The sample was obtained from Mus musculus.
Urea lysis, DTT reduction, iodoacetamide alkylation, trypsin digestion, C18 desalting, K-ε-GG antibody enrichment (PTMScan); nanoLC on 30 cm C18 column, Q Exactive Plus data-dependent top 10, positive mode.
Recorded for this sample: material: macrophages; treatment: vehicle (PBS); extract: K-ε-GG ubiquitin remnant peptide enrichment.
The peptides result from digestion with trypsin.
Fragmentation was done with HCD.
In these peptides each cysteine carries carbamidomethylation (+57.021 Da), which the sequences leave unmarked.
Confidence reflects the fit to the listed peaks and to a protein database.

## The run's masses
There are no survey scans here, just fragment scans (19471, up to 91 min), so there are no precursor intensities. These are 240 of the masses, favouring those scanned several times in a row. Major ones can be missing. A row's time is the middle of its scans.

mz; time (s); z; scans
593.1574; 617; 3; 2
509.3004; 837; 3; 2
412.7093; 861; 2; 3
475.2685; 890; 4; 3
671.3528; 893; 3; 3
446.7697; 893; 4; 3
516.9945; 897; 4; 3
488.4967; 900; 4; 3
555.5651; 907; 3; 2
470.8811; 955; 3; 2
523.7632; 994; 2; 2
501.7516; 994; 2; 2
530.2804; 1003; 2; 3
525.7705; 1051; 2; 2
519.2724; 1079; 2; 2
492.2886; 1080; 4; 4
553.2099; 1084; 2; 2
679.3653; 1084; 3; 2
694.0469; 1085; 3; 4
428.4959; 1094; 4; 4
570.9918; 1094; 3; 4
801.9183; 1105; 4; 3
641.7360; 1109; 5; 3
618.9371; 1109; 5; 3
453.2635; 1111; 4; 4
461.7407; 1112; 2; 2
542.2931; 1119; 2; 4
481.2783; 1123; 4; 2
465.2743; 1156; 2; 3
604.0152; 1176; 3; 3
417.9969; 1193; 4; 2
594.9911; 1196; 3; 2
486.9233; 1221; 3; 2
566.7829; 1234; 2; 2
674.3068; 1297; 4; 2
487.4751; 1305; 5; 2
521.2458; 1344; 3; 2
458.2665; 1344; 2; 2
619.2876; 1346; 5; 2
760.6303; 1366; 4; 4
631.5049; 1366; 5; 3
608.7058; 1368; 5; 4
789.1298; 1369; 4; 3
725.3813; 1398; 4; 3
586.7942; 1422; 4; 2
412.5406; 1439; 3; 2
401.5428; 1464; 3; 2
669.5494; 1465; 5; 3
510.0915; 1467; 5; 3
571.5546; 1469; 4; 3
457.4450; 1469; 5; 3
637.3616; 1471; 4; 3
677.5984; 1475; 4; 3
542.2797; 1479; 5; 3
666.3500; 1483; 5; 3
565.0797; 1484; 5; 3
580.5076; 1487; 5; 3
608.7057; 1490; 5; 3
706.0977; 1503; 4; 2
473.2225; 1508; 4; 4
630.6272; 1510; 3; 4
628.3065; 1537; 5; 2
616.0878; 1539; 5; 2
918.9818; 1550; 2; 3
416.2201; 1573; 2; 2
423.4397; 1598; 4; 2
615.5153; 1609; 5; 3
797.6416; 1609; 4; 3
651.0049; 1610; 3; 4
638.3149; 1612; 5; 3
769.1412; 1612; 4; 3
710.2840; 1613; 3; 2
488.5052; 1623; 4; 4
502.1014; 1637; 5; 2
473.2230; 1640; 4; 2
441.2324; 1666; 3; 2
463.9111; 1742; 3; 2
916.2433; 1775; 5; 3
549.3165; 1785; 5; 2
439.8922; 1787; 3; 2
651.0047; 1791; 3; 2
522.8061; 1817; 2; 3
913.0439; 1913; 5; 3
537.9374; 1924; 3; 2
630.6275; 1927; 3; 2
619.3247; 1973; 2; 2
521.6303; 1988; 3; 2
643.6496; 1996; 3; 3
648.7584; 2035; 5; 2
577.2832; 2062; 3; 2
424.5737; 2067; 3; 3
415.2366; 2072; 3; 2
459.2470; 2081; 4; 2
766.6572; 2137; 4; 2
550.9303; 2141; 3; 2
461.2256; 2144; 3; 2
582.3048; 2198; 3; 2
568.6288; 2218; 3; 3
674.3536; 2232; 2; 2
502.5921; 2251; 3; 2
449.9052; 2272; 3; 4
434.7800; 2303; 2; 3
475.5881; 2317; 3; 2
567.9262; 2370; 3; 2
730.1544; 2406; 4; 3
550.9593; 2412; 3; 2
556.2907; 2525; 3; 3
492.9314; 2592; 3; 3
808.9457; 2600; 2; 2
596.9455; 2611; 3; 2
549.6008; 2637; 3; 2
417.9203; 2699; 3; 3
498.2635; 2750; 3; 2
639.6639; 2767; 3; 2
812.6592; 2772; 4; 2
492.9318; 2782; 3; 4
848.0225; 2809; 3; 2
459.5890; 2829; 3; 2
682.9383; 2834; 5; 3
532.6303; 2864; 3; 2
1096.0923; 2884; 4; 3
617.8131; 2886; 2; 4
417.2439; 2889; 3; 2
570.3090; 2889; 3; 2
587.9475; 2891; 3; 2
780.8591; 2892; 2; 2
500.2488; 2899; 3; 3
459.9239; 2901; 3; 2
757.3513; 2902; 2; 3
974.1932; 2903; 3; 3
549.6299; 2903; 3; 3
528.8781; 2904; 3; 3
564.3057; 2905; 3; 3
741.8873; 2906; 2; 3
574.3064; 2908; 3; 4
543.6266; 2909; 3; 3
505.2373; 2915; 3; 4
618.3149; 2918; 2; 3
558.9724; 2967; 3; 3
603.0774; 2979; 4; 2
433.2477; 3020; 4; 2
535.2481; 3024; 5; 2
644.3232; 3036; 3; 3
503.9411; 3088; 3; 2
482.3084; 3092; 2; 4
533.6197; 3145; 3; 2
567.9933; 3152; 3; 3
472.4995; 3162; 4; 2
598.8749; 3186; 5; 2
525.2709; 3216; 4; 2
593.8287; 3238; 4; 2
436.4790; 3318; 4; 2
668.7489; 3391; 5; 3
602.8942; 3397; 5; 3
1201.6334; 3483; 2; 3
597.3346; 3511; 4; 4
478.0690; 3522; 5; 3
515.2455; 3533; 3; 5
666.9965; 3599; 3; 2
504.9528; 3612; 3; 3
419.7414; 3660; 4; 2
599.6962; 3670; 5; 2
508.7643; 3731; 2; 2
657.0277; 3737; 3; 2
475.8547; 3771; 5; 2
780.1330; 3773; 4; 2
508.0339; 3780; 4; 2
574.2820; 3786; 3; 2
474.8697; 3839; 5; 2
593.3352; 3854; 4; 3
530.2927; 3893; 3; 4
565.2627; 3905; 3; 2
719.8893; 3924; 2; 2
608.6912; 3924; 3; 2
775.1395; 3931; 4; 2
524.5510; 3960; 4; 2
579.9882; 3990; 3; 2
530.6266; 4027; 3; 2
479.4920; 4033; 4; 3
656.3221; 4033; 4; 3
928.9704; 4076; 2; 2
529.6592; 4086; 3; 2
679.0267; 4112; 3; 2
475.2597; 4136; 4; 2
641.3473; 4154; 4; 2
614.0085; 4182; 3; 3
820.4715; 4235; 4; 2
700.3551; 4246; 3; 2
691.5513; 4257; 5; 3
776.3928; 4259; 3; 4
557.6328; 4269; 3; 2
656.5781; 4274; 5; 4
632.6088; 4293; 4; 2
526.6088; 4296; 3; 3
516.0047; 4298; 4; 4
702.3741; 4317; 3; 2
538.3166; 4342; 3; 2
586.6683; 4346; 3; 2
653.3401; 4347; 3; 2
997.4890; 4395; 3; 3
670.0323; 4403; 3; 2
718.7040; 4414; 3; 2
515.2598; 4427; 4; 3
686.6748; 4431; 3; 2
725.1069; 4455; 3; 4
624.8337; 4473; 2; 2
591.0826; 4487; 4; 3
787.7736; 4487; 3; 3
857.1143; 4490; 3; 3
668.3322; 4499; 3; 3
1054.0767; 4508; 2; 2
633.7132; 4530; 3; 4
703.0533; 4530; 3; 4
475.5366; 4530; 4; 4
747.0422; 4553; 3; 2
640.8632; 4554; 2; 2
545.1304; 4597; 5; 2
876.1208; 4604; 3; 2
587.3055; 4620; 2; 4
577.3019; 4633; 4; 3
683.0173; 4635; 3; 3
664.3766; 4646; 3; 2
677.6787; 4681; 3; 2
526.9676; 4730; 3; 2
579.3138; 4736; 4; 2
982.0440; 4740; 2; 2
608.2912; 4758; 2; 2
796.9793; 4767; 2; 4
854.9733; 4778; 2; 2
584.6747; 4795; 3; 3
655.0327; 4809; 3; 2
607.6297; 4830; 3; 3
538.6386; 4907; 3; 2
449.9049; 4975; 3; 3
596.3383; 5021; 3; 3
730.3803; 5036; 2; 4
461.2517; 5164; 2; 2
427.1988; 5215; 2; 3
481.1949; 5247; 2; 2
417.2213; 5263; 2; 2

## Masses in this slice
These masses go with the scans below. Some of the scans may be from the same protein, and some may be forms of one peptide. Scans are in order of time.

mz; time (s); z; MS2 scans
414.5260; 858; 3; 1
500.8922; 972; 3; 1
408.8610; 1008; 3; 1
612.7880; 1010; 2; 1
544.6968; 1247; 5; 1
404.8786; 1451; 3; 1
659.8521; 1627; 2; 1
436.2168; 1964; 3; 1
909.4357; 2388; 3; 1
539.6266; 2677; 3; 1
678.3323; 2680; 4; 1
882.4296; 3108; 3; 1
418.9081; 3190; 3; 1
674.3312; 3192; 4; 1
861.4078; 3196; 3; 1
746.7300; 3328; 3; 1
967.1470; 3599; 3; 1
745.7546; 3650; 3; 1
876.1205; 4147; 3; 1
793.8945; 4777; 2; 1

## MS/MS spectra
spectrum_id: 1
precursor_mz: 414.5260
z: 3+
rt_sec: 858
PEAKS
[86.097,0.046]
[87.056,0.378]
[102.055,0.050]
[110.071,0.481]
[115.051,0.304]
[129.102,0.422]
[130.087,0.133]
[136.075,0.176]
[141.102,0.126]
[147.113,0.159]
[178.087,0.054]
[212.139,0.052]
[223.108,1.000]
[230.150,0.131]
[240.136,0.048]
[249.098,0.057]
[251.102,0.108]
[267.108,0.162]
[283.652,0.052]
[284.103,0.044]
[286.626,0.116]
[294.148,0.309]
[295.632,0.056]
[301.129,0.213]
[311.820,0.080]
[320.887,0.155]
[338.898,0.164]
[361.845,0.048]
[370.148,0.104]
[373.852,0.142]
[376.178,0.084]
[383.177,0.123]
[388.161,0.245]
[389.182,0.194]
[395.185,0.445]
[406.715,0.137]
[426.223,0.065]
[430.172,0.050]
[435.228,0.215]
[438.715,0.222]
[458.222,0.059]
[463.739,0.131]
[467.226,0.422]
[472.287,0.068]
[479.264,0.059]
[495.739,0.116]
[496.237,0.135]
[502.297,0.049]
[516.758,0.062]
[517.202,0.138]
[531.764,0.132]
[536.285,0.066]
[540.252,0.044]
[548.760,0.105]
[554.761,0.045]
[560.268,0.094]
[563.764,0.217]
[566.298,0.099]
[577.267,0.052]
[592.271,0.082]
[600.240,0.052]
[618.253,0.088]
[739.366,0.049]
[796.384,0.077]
ID: SYHETSK[+114.0429]M[+15.9949]K selected as M+1 (prob. 0.99)
Peak identities:
| m/z | ion |
|---|---|
| 102.055 | E immonium |
| 110.071 | H immonium |
| 129.102 | y1-H2O |
| 130.087 | y1-NH3 |
| 136.075 | Y immonium |
| 147.113 | y1 |
| 223.108 | a2 |
| 230.150 | y2-CH4SO |
| 251.102 | b2 |
| 294.148 | y2 |
| 370.148 | b3-H2O |
| 388.161 | b3 |
| 430.172 | int. YHE |
| 463.739 | y7-CH4SO++ |
| 472.287 | y3-CH4SO |
| 495.739 | y7++ |
| 496.237 | y7++ 13C |
| 517.202 | b4 |
| 536.285 | y3 |
| 560.268 | int. ETSK[+114.0429] |
| 577.267 | y8++ |
| 600.240 | b5-H2O |
| 618.253 | b5 |

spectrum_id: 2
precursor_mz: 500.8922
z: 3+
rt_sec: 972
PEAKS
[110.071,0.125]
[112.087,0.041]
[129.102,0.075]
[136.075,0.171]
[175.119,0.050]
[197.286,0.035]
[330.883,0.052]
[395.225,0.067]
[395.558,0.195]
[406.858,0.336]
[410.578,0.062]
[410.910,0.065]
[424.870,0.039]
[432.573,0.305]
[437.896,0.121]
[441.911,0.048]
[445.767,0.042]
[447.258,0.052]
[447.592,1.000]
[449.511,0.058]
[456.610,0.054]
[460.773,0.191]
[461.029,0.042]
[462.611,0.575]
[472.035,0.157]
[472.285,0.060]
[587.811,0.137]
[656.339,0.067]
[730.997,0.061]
ID: no confident match

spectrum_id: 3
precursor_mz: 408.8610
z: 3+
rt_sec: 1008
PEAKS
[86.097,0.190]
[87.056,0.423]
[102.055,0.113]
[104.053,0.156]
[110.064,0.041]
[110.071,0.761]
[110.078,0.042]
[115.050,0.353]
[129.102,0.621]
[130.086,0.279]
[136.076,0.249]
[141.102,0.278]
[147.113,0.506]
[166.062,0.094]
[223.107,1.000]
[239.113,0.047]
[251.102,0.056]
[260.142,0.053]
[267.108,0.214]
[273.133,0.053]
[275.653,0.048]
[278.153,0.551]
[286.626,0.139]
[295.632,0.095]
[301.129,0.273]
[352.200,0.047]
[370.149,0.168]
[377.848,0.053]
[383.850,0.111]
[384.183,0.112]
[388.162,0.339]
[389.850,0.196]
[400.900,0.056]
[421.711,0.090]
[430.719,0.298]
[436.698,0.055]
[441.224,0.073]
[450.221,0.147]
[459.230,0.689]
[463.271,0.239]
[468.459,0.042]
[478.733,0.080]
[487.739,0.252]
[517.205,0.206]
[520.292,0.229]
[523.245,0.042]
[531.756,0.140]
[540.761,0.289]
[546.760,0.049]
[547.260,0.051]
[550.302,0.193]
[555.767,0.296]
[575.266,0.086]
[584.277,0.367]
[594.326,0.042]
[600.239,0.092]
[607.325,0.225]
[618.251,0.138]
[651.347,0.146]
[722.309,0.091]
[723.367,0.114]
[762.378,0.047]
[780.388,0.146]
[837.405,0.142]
ID: SYHETSK[+114.0429]MK (prob. 0.99)
Peak identities:
| m/z | ion |
|---|---|
| 102.055 | E immonium |
| 104.053 | M immonium |
| 110.071 | H immonium |
| 129.102 | y1-H2O |
| 130.086 | y1-NH3 |
| 136.076 | Y immonium |
| 147.113 | y1 |
| 223.107 | a2 |
| 239.113 | int. HE-CO |
| 251.102 | b2 |
| 260.142 | y2-H2O |
| 267.108 | int. HE |
| 273.133 | int. YH-CO |
| 278.153 | y2 |
| 301.129 | int. YH |
| 370.149 | b3-H2O |
| 388.162 | b3 |
| 478.733 | y7-H2O++ |
| 487.739 | y7++ |
| 517.205 | b4 |
| 520.292 | y3 |
| 600.239 | b5-H2O |
| 607.325 | y4 |
| 618.251 | b5 |
| 837.405 | y6 |

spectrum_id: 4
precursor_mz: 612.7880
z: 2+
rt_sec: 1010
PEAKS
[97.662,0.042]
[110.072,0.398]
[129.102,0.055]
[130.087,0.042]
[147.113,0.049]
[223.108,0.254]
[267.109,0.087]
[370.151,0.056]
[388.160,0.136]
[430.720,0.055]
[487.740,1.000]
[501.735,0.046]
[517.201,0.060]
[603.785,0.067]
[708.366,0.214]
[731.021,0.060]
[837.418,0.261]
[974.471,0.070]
The same neutral mass as scan 3, in a different charge state and at about the same time. Shared peaks include that scan's b3, b4, y1, y6 and y7++.
ID: SYHETSK[+114.0429]MK (prob. 0.99)
Peak identities:
| m/z | ion |
|---|---|
| 110.072 | H immonium |
| 129.102 | y1-H2O |
| 130.087 | y1-NH3 |
| 147.113 | y1 |
| 223.108 | a2 |
| 267.109 | int. HE |
| 370.151 | b3-H2O |
| 388.160 | b3 |
| 487.740 | y7++ |
| 517.201 | b4 |
| 603.785 | parent-H2O++ |
| 708.366 | y5 |
| 837.418 | y6 |
| 974.471 | y7 |

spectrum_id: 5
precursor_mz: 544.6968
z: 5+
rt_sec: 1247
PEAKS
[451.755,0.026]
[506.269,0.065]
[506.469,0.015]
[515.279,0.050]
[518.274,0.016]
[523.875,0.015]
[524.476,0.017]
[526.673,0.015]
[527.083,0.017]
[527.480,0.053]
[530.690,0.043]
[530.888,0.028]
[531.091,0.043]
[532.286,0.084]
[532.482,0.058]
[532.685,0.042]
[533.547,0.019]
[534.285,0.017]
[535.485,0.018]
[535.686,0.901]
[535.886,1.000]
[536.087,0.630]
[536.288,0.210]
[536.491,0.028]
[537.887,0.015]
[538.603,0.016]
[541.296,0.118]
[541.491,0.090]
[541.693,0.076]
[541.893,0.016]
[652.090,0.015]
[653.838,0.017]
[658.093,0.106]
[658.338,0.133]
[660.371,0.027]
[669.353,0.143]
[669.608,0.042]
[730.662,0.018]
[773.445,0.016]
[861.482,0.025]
ID: not identified

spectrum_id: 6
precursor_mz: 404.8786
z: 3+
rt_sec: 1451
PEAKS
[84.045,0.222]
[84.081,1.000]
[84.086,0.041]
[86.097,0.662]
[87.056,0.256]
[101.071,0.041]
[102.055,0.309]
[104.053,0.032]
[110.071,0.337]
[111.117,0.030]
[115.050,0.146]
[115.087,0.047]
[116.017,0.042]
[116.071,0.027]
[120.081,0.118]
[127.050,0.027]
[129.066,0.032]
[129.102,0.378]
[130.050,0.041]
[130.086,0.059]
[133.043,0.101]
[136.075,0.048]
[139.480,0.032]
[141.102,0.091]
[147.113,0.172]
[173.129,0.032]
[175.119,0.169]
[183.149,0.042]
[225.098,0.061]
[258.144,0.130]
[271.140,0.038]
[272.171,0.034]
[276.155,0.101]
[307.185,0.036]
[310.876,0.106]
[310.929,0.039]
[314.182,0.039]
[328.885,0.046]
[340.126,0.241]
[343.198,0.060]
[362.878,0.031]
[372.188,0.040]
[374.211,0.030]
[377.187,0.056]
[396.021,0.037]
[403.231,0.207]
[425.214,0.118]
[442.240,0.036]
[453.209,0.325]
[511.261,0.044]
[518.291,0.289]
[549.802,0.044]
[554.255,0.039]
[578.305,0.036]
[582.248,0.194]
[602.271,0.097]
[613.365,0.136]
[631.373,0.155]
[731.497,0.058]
ID: HSDLELK[+114.0429]EK (prob. 0.99)
Peak identities:
| m/z | ion |
|---|---|
| 84.045 | E-H2O immonium |
| 84.081 | K-NH3 immonium |
| 86.097 | L/I immonium |
| 102.055 | E immonium |
| 110.071 | H immonium |
| 129.102 | y1-H2O |
| 130.086 | y1-NH3 |
| 147.113 | y1 |
| 225.098 | b2 |
| 258.144 | y2-H2O |
| 276.155 | y2 |
| 307.185 | y4-H2O++ |
| 340.126 | b3 |
| 425.214 | a4 |
| 453.209 | b4 |
| 518.291 | y3 |
| 554.255 | a5 |
| 582.248 | b5 |
| 613.365 | y4-H2O |
| 631.373 | y4 |

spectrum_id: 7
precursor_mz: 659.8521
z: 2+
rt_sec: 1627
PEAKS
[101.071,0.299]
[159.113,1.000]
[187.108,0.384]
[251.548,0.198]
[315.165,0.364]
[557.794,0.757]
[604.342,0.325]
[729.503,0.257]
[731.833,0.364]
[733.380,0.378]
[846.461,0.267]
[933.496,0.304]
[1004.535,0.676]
ID: SVQASLESQK[+114.0429]K (prob. 0.85); alternatively SVQASLESQKK[+114.0429] (prob. 0.15)
The peaks do not settle the modification site.
Peak identities (best match):
| m/z | ion |
|---|---|
| 101.071 | Q immonium |
| 159.113 | a2 |
| 187.108 | b2 |
| 315.165 | b3 |
| 557.794 | y9-H2O++ |
| 604.342 | y4 |
| 733.380 | y5 |
| 846.461 | y6 |
| 933.496 | y7 |
| 1004.535 | y8 |

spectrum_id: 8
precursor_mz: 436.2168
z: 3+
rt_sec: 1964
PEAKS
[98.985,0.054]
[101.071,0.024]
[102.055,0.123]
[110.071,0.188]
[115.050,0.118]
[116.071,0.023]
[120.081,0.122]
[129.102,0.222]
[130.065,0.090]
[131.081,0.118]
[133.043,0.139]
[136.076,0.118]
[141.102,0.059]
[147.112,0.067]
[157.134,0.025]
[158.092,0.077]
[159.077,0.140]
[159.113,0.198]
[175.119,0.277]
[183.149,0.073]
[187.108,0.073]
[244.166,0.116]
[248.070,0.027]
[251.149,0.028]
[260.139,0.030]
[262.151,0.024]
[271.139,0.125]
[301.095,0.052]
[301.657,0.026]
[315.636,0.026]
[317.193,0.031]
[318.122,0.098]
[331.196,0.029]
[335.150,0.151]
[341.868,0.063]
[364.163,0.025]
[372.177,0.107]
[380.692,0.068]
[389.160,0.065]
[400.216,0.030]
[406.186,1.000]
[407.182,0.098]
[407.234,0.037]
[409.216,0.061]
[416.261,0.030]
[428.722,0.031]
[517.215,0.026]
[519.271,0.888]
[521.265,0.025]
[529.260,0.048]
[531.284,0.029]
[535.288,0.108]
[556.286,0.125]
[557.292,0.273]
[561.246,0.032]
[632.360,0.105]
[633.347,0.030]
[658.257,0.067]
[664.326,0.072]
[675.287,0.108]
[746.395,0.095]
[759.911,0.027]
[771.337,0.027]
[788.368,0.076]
ID: ASCK[+114.0429]NILACR (prob. 0.99)
Peak identities:
| m/z | ion |
|---|---|
| 131.081 | a2 |
| 133.043 | C(cam) immonium |
| 158.092 | y1-NH3 |
| 159.077 | b2 |
| 175.119 | y1 |
| 248.070 | int. SC |
| 260.139 | y4++ |
| 301.095 | b3-H2O |
| 318.122 | y2-NH3 |
| 335.150 | y2 |
| 389.160 | y3-NH3 |
| 406.186 | y3 |
| 517.215 | int. CK[+114.0429]N |
| 519.271 | y4 |
| 561.246 | b4 |
| 632.360 | y5 |
| 658.257 | b5-NH3 |
| 675.287 | b5 |
| 746.395 | y6 |
| 771.337 | b6-NH3 |
| 788.368 | b6 |

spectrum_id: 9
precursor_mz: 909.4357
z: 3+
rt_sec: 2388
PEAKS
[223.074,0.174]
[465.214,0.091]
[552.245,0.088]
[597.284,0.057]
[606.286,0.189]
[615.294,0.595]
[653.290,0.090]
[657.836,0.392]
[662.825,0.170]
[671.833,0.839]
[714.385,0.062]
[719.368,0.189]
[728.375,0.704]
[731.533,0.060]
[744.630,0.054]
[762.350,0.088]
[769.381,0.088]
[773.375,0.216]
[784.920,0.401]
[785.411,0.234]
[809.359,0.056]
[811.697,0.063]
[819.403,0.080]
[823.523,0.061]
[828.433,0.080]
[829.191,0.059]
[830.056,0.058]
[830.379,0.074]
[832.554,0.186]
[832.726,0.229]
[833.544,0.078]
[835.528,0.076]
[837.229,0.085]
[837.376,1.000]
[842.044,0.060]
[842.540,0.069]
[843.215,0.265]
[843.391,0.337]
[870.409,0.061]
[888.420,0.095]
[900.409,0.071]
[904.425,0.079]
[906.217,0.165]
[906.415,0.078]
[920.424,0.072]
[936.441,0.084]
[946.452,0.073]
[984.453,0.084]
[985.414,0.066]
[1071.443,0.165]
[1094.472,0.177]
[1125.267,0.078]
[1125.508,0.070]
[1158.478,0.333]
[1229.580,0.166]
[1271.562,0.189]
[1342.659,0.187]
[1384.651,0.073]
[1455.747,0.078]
ID: KTDLSSHSQTSGILLSSM[+15.9949]PSTSK[+114.0429]M[+15.9949]G (prob. 0.90)
Peak identities:
| m/z | ion |
|---|---|
| 223.074 | y2 |
| 465.214 | y3 |
| 552.245 | y4 |
| 606.286 | b12-H2O++ |
| 615.294 | b12++ |
| 653.290 | y5 |
| 662.825 | b13-H2O++ |
| 671.833 | b13++ |
| 719.368 | b14-H2O++ |
| 728.375 | b14++ |
| 762.350 | int. PSTSK[+114.0429]M[+15.9949] |
| 769.381 | b7 |
| 773.375 | y7-CH4SO |
| 784.920 | b15++ |
| 828.433 | b16++ |
| 837.376 | y7 |
| 1071.443 | y9 |
| 1094.472 | y10-CH4SO |
| 1158.478 | y10 |
| 1229.580 | b12 |
| 1271.562 | y11 |
| 1342.659 | b13 |
| 1384.651 | y12 |
| 1455.747 | b14 |

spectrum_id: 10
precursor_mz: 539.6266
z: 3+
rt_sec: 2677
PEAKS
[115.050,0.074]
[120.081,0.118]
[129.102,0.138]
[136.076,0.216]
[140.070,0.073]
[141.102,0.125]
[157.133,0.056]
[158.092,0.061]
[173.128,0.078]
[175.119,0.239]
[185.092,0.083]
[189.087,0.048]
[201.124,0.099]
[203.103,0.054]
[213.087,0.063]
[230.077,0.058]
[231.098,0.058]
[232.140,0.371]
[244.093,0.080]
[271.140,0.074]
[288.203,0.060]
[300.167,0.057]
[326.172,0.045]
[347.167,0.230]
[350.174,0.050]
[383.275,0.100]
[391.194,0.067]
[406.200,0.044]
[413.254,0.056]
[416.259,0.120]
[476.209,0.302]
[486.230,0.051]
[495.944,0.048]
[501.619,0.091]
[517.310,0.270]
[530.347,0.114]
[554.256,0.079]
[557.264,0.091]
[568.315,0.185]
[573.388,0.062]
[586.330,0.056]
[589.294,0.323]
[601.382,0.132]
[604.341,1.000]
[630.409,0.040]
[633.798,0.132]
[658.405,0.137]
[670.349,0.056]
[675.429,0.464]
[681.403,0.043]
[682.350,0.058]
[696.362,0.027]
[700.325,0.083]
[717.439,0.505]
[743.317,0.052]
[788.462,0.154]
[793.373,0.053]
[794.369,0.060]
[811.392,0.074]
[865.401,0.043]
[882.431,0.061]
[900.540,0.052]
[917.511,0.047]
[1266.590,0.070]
ID: ETLK[+114.0429]NEALSTQLR (prob. 0.99)
Peak identities:
| m/z | ion |
|---|---|
| 158.092 | y1-NH3 |
| 175.119 | y1 |
| 203.103 | a2 |
| 213.087 | b2-H2O |
| 231.098 | b2 |
| 288.203 | y2 |
| 326.172 | b3-H2O |
| 406.200 | b6-H2O++ |
| 416.259 | y3 |
| 486.230 | int. K[+114.0429]NE |
| 517.310 | y4 |
| 557.264 | int. K[+114.0429]NEA |
| 604.341 | y5 |
| 682.350 | b5-H2O |
| 788.462 | y7 |
| 811.392 | b6-H2O |
| 882.431 | b7-H2O |
| 917.511 | y8 |

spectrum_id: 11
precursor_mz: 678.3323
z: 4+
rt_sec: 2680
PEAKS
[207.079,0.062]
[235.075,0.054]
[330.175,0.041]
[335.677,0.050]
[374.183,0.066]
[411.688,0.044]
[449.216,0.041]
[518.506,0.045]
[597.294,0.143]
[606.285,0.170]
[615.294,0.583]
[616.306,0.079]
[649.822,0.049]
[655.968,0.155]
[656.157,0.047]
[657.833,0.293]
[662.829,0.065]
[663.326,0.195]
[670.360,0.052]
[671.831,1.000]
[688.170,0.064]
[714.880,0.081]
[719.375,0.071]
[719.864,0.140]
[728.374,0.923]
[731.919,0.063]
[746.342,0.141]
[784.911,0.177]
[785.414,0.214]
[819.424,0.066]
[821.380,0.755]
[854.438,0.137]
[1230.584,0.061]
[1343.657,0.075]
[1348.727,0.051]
Compared with scan 9, this peptide measures about 15.99 Da lighter. Recurring here: scan 9's b12++, b13++, b14++ and b15++. Moved by the same mass: scan 9's y7 to 821.380.
ID: KTDLSSHSQTSGILLSSM[+15.9949]PSTSK[+114.0429]MG (prob. 0.90)
Peak identities:
| m/z | ion |
|---|---|
| 207.079 | y2 |
| 235.075 | int. SM[+15.9949] |
| 330.175 | int. SK[+114.0429] |
| 374.183 | int. K[+114.0429]M |
| 449.216 | y3 |
| 606.285 | b12-H2O++ |
| 615.294 | b12++ |
| 662.829 | b13-H2O++ |
| 663.326 | b13-NH3++ |
| 671.831 | b13++ |
| 719.375 | b14-H2O++ |
| 719.864 | b14-NH3++ |
| 728.374 | b14++ |
| 784.911 | b15++ |
| 785.414 | b15++ 13C |
| 819.424 | b16-H2O++ |
| 821.380 | y7 |

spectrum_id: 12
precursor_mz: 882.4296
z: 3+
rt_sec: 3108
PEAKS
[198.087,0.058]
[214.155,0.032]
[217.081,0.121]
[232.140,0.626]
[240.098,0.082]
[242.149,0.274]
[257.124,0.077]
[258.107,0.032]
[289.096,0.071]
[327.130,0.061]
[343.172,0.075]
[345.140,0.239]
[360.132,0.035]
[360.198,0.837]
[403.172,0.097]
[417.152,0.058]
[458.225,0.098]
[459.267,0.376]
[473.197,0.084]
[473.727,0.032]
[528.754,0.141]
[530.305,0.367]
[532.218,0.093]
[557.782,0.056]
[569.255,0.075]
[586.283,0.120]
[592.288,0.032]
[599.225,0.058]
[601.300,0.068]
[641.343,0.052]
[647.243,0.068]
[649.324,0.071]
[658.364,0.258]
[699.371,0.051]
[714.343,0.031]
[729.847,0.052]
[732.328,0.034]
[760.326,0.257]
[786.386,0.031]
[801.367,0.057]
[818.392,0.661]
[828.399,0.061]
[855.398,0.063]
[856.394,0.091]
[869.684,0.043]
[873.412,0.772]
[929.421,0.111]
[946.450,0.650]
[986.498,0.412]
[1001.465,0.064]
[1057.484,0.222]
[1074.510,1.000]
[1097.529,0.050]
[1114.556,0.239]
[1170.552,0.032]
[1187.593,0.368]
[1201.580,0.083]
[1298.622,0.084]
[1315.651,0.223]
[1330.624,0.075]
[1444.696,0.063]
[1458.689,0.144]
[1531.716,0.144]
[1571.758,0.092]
ID: CK[+114.0429]EDLILQSEQIQQCQAVQGR (prob. 0.99)
Peak identities:
| m/z | ion |
|---|---|
| 214.155 | int. LQ-CO |
| 217.081 | int. SE |
| 232.140 | y2 |
| 240.098 | int. EQ-H2O |
| 242.149 | int. LQ |
| 257.124 | int. QQ |
| 258.107 | int. EQ |
| 289.096 | int. QC |
| 327.130 | int. QSE-H2O |
| 343.172 | y3-NH3 |
| 345.140 | int. QSE |
| 360.132 | int. CQA |
| 360.198 | y3 |
| 403.172 | b2 |
| 417.152 | int. QQC |
| 458.225 | int. LQSE |
| 459.267 | y4 |
| 473.197 | int. QSEQ |
| 473.727 | y8++ |
| 530.305 | y5 |
| 532.218 | b3 |
| 557.782 | b8++ |
| 592.288 | b9-H2O++ |
| 601.300 | b9++ |
| 641.343 | y6-NH3 |
| 647.243 | b4 |
| 658.364 | y6 |
| 714.343 | y12-NH3++ |
| 729.847 | b11++ |
| 732.328 | a5 |
| 760.326 | b5 |
| 786.386 | b12++ |
| 801.367 | y7-NH3 |
| 818.392 | y7 |
| 855.398 | b6-H2O |
| 856.394 | b6-NH3 |
| 873.412 | b6 |
| 929.421 | y8-NH3 |
| 946.450 | y8 |
| 986.498 | b7 |
| 1057.484 | y9-NH3 |
| 1074.510 | y9 |
| 1097.529 | b8-NH3 |
| 1114.556 | b8 |
| 1170.552 | y10-NH3 |
| 1187.593 | y10 |
| 1201.580 | b9 |
| 1298.622 | y11-NH3 |
| 1315.651 | y11 |
| 1330.624 | b10 |
| 1444.696 | y12 |
| 1458.689 | b11 |
| 1531.716 | y13 |
| 1571.758 | b12 |

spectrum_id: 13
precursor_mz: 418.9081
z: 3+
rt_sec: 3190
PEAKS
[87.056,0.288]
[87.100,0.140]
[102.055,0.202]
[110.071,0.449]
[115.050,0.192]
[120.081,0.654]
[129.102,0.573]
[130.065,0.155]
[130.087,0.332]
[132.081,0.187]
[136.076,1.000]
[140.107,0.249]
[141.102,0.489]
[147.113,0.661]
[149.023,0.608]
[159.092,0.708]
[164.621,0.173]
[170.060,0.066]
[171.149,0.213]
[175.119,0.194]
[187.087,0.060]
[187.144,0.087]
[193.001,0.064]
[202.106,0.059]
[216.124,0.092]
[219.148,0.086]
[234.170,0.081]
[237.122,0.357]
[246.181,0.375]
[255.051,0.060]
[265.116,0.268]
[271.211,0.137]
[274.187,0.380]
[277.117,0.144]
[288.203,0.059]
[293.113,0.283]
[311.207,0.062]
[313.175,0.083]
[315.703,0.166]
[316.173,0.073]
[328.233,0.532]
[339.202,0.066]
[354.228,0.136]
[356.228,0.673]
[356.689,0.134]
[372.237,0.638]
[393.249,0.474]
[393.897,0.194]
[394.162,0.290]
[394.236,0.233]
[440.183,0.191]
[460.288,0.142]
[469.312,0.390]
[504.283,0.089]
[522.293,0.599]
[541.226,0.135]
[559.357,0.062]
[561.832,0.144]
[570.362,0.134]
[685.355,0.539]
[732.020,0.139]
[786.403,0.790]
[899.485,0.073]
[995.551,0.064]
ID: K[+114.0429]LLTYEFVK (prob. 0.99)
Peak identities:
| m/z | ion |
|---|---|
| 102.055 | E immonium |
| 120.081 | F immonium |
| 129.102 | y1-H2O |
| 130.087 | y1-NH3 |
| 136.076 | Y immonium |
| 147.113 | y1 |
| 237.122 | int. TY-CO |
| 246.181 | y2 |
| 265.116 | int. TY |
| 277.117 | int. EF |
| 293.113 | int. YE |
| 328.233 | a2 |
| 339.202 | b2-NH3 |
| 356.228 | b2 |
| 393.249 | y3 |
| 394.162 | int. TYE |
| 440.183 | int. YEF |
| 469.312 | b3 |
| 504.283 | y4-H2O |
| 522.293 | y4 |
| 541.226 | int. TYEF |
| 570.362 | b4 |
| 685.355 | y5 |
| 786.403 | y6 |
| 899.485 | y7 |
| 995.551 | y8-NH3 |

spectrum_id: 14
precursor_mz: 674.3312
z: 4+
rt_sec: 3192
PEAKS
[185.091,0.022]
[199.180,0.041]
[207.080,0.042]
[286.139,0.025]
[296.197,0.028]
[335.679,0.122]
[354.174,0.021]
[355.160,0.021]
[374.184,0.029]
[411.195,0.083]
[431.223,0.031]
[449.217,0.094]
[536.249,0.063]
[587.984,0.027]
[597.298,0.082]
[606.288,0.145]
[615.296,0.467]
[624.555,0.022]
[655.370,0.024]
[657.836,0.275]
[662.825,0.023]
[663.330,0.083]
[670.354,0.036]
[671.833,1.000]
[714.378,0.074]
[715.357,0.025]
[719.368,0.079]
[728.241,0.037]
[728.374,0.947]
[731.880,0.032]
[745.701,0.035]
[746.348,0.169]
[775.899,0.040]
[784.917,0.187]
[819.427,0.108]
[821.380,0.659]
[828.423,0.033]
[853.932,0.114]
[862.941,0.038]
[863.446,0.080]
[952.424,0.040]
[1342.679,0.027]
Compared with scan 11, the neutral mass is about 16.00 Da lighter. Recurring here: scan 11's b12++, b13++, b14++, b15++, y2, y3 and y7.
ID: KTDLSSHSQTSGILLSSMPSTSK[+114.0429]MG (prob. 0.99)
Peak identities:
| m/z | ion |
|---|---|
| 185.091 | int. PS |
| 207.080 | y2 |
| 286.139 | b8+++ |
| 374.184 | int. K[+114.0429]M |
| 411.195 | y7++ |
| 431.223 | int. TSK[+114.0429] |
| 449.217 | y3 |
| 536.249 | y4 |
| 606.288 | b12-H2O++ |
| 615.296 | b12++ |
| 662.825 | b13-H2O++ |
| 671.833 | b13++ |
| 719.368 | b14-H2O++ |
| 728.374 | b14++ |
| 746.348 | y21+++ |
| 784.917 | b15++ |
| 819.427 | b16-H2O++ |
| 821.380 | y7 |
| 828.423 | b16++ |
| 862.941 | b17-H2O++ |
| 863.446 | b17-NH3++ |
| 952.424 | y8 |

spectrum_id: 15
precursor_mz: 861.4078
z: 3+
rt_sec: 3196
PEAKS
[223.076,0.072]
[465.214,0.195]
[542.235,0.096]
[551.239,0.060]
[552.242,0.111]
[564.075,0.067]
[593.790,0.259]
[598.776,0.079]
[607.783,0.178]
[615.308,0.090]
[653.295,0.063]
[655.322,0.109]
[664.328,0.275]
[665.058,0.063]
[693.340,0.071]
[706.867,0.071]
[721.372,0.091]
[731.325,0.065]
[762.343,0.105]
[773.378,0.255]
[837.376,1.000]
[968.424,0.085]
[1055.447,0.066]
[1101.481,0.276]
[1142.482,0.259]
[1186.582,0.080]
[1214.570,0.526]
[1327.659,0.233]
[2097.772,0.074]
Relative to scan 11, this peptide measures about 128.10 Da lighter. Moved by the same mass, divided by the ion's charge: scan 11's b12++ to 551.239 (b11++ here), b13++ to 607.783 (b12++ here), b14++ to 664.328 (b13++ here).
ID: TDLSSHSQTSGILLSSMPSTSK[+114.0429]M[+15.9949]G (prob. 0.90)
Peak identities:
| m/z | ion |
|---|---|
| 223.076 | y2 |
| 465.214 | y3 |
| 542.235 | b11-H2O++ |
| 551.239 | b11++ |
| 552.242 | y4 |
| 598.776 | b12-H2O++ |
| 607.783 | b12++ |
| 615.308 | int. PSTSK[+114.0429] |
| 653.295 | y5 |
| 655.322 | b13-H2O++ |
| 664.328 | b13++ |
| 762.343 | int. PSTSK[+114.0429]M[+15.9949] |
| 773.378 | y7-CH4SO |
| 837.376 | y7 |
| 968.424 | y8 |
| 1055.447 | y9 |
| 1101.481 | b11 |
| 1142.482 | y10 |
| 1214.570 | b12 |
| 1327.659 | b13 |

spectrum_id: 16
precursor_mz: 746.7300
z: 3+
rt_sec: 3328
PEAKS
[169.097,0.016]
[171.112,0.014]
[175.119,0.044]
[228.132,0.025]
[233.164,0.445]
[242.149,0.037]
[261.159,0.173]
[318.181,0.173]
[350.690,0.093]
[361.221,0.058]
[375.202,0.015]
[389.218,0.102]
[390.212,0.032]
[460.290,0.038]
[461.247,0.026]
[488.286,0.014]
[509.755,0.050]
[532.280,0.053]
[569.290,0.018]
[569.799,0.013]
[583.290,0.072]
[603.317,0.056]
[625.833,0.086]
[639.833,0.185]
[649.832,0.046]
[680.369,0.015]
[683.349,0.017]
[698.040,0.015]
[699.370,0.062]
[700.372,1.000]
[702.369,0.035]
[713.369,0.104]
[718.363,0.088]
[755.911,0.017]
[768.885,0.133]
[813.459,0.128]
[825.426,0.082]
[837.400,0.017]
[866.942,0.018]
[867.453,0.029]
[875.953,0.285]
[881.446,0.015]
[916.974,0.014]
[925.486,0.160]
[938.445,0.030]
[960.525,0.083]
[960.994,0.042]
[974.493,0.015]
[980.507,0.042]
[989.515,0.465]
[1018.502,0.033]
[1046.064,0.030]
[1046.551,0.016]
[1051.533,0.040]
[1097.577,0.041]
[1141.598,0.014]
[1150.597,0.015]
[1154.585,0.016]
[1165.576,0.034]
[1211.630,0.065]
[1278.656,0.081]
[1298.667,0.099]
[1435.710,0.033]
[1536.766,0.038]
ID: FLGAVTLTHSGGHFIPAAASQR (prob. 0.99)
Peak identities:
| m/z | ion |
|---|---|
| 169.097 | int. PA |
| 171.112 | int. LG |
| 175.119 | y1 |
| 228.132 | int. GAV |
| 233.164 | a2 |
| 242.149 | int. LGA |
| 261.159 | b2 |
| 318.181 | b3 |
| 350.690 | y7++ |
| 361.221 | a4 |
| 389.218 | b4 |
| 390.212 | y3 |
| 460.290 | a5 |
| 461.247 | y4 |
| 488.286 | b5 |
| 532.280 | y5 |
| 569.290 | y11-NH3++ |
| 603.317 | y6 |
| 639.833 | b13++ |
| 649.832 | y13++ |
| 683.349 | y7-NH3 |
| 700.372 | y7 |
| 713.369 | b14++ |
| 718.363 | y14++ |
| 768.885 | y15++ |
| 813.459 | y8 |
| 825.426 | y16++ |
| 866.942 | y17-H2O++ |
| 875.953 | y17++ |
| 916.974 | y18-NH3++ |
| 925.486 | y18++ |
| 960.525 | y9 |
| 980.507 | y20-H2O++ |
| 989.515 | y20++ |
| 1046.064 | y21++ |
| 1097.577 | y10 |
| 1141.598 | b12 |
| 1211.630 | y12 |
| 1278.656 | b13 |
| 1298.667 | y13 |
| 1435.710 | y14 |
| 1536.766 | y15 |

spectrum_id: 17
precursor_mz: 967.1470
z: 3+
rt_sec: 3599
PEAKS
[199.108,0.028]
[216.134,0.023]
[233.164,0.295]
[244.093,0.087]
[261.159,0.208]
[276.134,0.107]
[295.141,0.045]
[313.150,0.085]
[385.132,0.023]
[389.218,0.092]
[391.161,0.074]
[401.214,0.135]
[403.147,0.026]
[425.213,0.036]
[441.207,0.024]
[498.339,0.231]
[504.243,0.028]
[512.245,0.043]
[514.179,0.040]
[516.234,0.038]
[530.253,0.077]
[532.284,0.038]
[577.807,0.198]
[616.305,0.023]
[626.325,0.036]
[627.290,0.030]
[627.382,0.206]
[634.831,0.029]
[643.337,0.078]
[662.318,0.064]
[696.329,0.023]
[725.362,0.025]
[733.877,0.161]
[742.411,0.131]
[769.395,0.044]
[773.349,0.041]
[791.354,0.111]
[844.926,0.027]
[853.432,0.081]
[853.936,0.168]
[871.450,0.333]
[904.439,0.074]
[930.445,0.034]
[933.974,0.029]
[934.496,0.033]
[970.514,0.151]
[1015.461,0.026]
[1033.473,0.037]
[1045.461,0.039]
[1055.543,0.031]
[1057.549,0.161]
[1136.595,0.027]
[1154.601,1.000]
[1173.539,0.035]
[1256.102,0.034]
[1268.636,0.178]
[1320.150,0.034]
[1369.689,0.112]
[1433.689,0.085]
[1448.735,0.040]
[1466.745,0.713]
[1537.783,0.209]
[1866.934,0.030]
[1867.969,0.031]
ID: IFQDSAELESK[+114.0429]APTNPSVEDEPLLR (prob. 0.99)
Peak identities:
| m/z | ion |
|---|---|
| 199.108 | int. PT |
| 233.164 | a2 |
| 244.093 | int. QD |
| 261.159 | b2 |
| 276.134 | int. FQ |
| 295.141 | int. PTN-H2O |
| 313.150 | int. PTN |
| 389.218 | b3 |
| 391.161 | int. FQD |
| 401.214 | int. SK[+114.0429]A |
| 403.147 | int. DSAE |
| 498.339 | y4 |
| 504.243 | b4 |
| 530.253 | int. ESK[+114.0429]A |
| 577.807 | y10++ |
| 627.382 | y5 |
| 634.831 | y11++ |
| 662.318 | b6 |
| 725.362 | y13-NH3++ |
| 733.877 | y13++ |
| 742.411 | y6 |
| 769.395 | y14++ |
| 773.349 | b7-H2O |
| 791.354 | b7 |
| 853.432 | y7-H2O |
| 871.450 | y7 |
| 904.439 | b8 |
| 933.974 | y16++ |
| 970.514 | y8 |
| 1015.461 | b9-H2O |
| 1033.473 | b9 |
| 1057.549 | y9 |
| 1136.595 | y10-H2O |
| 1154.601 | y10 |
| 1256.102 | y22++ |
| 1268.636 | y11 |
| 1320.150 | y23++ |
| 1369.689 | y12 |
| 1433.689 | b12 |
| 1448.735 | y13-H2O |
| 1466.745 | y13 |
| 1537.783 | y14 |
| 1866.934 | y16 |

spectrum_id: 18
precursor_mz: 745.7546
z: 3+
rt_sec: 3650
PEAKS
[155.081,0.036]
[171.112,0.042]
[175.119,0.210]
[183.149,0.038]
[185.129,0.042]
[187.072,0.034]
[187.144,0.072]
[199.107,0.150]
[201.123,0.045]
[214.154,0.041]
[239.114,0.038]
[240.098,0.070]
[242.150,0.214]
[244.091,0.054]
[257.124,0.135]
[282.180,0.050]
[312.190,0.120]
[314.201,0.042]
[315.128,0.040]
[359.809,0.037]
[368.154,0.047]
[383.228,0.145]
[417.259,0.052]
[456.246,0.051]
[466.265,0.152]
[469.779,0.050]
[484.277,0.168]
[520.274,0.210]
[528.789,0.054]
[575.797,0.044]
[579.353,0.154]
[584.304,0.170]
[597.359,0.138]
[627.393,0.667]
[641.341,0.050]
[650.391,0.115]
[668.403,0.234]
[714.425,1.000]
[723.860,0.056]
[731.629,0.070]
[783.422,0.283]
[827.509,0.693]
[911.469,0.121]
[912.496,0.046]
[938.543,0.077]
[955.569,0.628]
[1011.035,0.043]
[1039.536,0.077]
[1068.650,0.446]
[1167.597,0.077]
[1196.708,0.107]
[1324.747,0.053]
ID: TPLATIADQQQLQLSPLK[+114.0429]R (prob. 0.98)
Peak identities:
| m/z | ion |
|---|---|
| 171.112 | a2 |
| 175.119 | y1 |
| 185.129 | int. LA |
| 187.072 | int. AD |
| 199.107 | b2 |
| 201.123 | int. LS |
| 214.154 | int. QL-CO |
| 242.150 | int. QL |
| 244.091 | int. DQ |
| 257.124 | int. QQ |
| 282.180 | int. PLA |
| 312.190 | b3 |
| 314.201 | y4++ |
| 315.128 | int. ADQ |
| 383.228 | b4 |
| 417.259 | y2 |
| 466.265 | b5-H2O |
| 469.779 | y7-NH3++ |
| 484.277 | b5 |
| 579.353 | b6-H2O |
| 597.359 | b6 |
| 627.393 | y4 |
| 650.391 | b7-H2O |
| 668.403 | b7 |
| 714.425 | y5 |
| 783.422 | b8 |
| 827.509 | y6 |
| 938.543 | y7-NH3 |
| 955.569 | y7 |
| 1039.536 | b10 |
| 1068.650 | y8 |
| 1167.597 | b11 |
| 1196.708 | y9 |

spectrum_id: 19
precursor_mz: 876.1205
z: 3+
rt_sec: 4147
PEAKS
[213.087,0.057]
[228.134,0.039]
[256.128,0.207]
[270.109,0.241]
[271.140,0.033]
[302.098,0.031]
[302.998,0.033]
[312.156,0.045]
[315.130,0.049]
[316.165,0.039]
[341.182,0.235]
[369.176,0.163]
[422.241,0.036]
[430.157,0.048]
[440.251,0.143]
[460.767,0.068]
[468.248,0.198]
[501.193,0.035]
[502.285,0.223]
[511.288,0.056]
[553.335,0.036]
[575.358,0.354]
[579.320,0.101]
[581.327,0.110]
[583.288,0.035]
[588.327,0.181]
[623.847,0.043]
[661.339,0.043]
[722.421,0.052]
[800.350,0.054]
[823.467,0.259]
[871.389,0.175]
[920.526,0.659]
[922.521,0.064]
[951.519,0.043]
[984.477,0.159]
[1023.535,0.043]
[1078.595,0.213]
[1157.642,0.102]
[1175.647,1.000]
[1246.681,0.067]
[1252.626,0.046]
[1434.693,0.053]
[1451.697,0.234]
ID: GPDVVLK[+114.0429]GADGEQAPGTPTFPFAIK (prob. 0.99)
Peak identities:
| m/z | ion |
|---|---|
| 213.087 | int. PD |
| 256.128 | int. PGT |
| 270.109 | b3 |
| 302.098 | int. DGE |
| 312.156 | int. PDV |
| 315.130 | int. GEQ |
| 316.165 | int. PFA |
| 341.182 | a4 |
| 369.176 | b4 |
| 430.157 | int. DGEQ |
| 440.251 | a5 |
| 460.767 | y8++ |
| 468.248 | b5 |
| 502.285 | y9-H2O++ |
| 511.288 | y9++ |
| 553.335 | a6 |
| 575.358 | y5 |
| 579.320 | y11-H2O++ |
| 581.327 | b6 |
| 588.327 | y11++ |
| 623.847 | y12++ |
| 661.339 | int. PTFPFA |
| 722.421 | y6 |
| 823.467 | b7 |
| 920.526 | y8 |
| 951.519 | b9 |
| 1078.595 | y10 |
| 1157.642 | y11-H2O |
| 1175.647 | y11 |
| 1246.681 | y12 |
| 1252.626 | b12 |
| 1434.693 | b14-NH3 |
| 1451.697 | b14 |

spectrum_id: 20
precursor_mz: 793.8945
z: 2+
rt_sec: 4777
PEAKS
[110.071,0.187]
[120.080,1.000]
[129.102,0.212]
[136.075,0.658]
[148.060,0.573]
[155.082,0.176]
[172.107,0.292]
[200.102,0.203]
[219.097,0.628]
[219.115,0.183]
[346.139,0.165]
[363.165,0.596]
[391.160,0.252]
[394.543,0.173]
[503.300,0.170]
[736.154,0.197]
ID: QAYLK[+114.0429]FLDQFAE (prob. 0.65); alternatively something else (prob. 0.35)
Peak identities:
| m/z | ion |
|---|---|
| 120.080 | F immonium |
| 136.075 | Y immonium |
| 148.060 | y1 |
| 172.107 | a2 |
| 200.102 | b2 |
| 219.097 | y2 |
| 219.115 | int. FA |
| 346.139 | b3-NH3 |
| 363.165 | b3 |
| 391.160 | int. DQF |
| 503.300 | int. LK[+114.0429]F |

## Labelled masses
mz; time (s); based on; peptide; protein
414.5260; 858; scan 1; SYHETSK[+114.0429]M[+15.9949]K selected as M+1; Maged1
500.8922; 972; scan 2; not assigned; -
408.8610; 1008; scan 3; SYHETSK[+114.0429]MK; Maged1
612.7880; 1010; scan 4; SYHETSK[+114.0429]MK; Maged1
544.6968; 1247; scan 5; not assigned; -
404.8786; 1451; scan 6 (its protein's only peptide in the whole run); HSDLELK[+114.0429]EK; Odf2l (rests on one peptide)
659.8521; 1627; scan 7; SVQASLESQK[+114.0429]K (site uncertain); Tnfaip3
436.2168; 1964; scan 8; ASCK[+114.0429]NILACR; Tnfaip3
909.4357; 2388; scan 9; KTDLSSHSQTSGILLSSM[+15.9949]PSTSK[+114.0429]M[+15.9949]G; Adgre1
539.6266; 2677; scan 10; ETLK[+114.0429]NEALSTQLR; Qars1
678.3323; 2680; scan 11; KTDLSSHSQTSGILLSSM[+15.9949]PSTSK[+114.0429]MG; Adgre1
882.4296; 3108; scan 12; CK[+114.0429]EDLILQSEQIQQCQAVQGR; Adgre1
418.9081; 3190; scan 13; K[+114.0429]LLTYEFVK; Maged1
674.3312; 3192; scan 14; KTDLSSHSQTSGILLSSMPSTSK[+114.0429]MG; Adgre1
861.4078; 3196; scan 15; TDLSSHSQTSGILLSSMPSTSK[+114.0429]M[+15.9949]G; Adgre1
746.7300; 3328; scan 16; FLGAVTLTHSGGHFIPAAASQR; Ovca2
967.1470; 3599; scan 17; IFQDSAELESK[+114.0429]APTNPSVEDEPLLR; Rrm2
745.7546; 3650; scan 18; TPLATIADQQQLQLSPLK[+114.0429]R; Rrm2
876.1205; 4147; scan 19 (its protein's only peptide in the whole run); GPDVVLK[+114.0429]GADGEQAPGTPTFPFAIK; Pink1 (rests on one peptide)
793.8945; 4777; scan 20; QAYLK[+114.0429]FLDQFAE (uncertain); Ovca2, if the peptide is right

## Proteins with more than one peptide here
- Scans 1, 3, 4 and 13: 2 peptides of Melanoma-associated antigen D1 (Maged1, Q9QYH6). These scans cover residues 602-610 and 635-643 of its 775 residues.
- Scans 7 and 8: 2 peptides of Tumor necrosis factor alpha-induced protein 3 (Tnfaip3, Q60769). These scans cover residues 72-82 and 704-713 of its 775 residues.
- Scans 9, 11, 12, 14 and 15: 3 peptides of Adhesion G protein-coupled receptor E1 (Adgre1, Q61549). These scans cover residues 373-393 and 907-931 of its 931 residues.
- Scans 17 and 18: 2 peptides of Ribonucleoside-diphosphate reductase subunit M2 (Rrm2, P11157). These scans cover residues 6-24 and 51-75 of its 390 residues.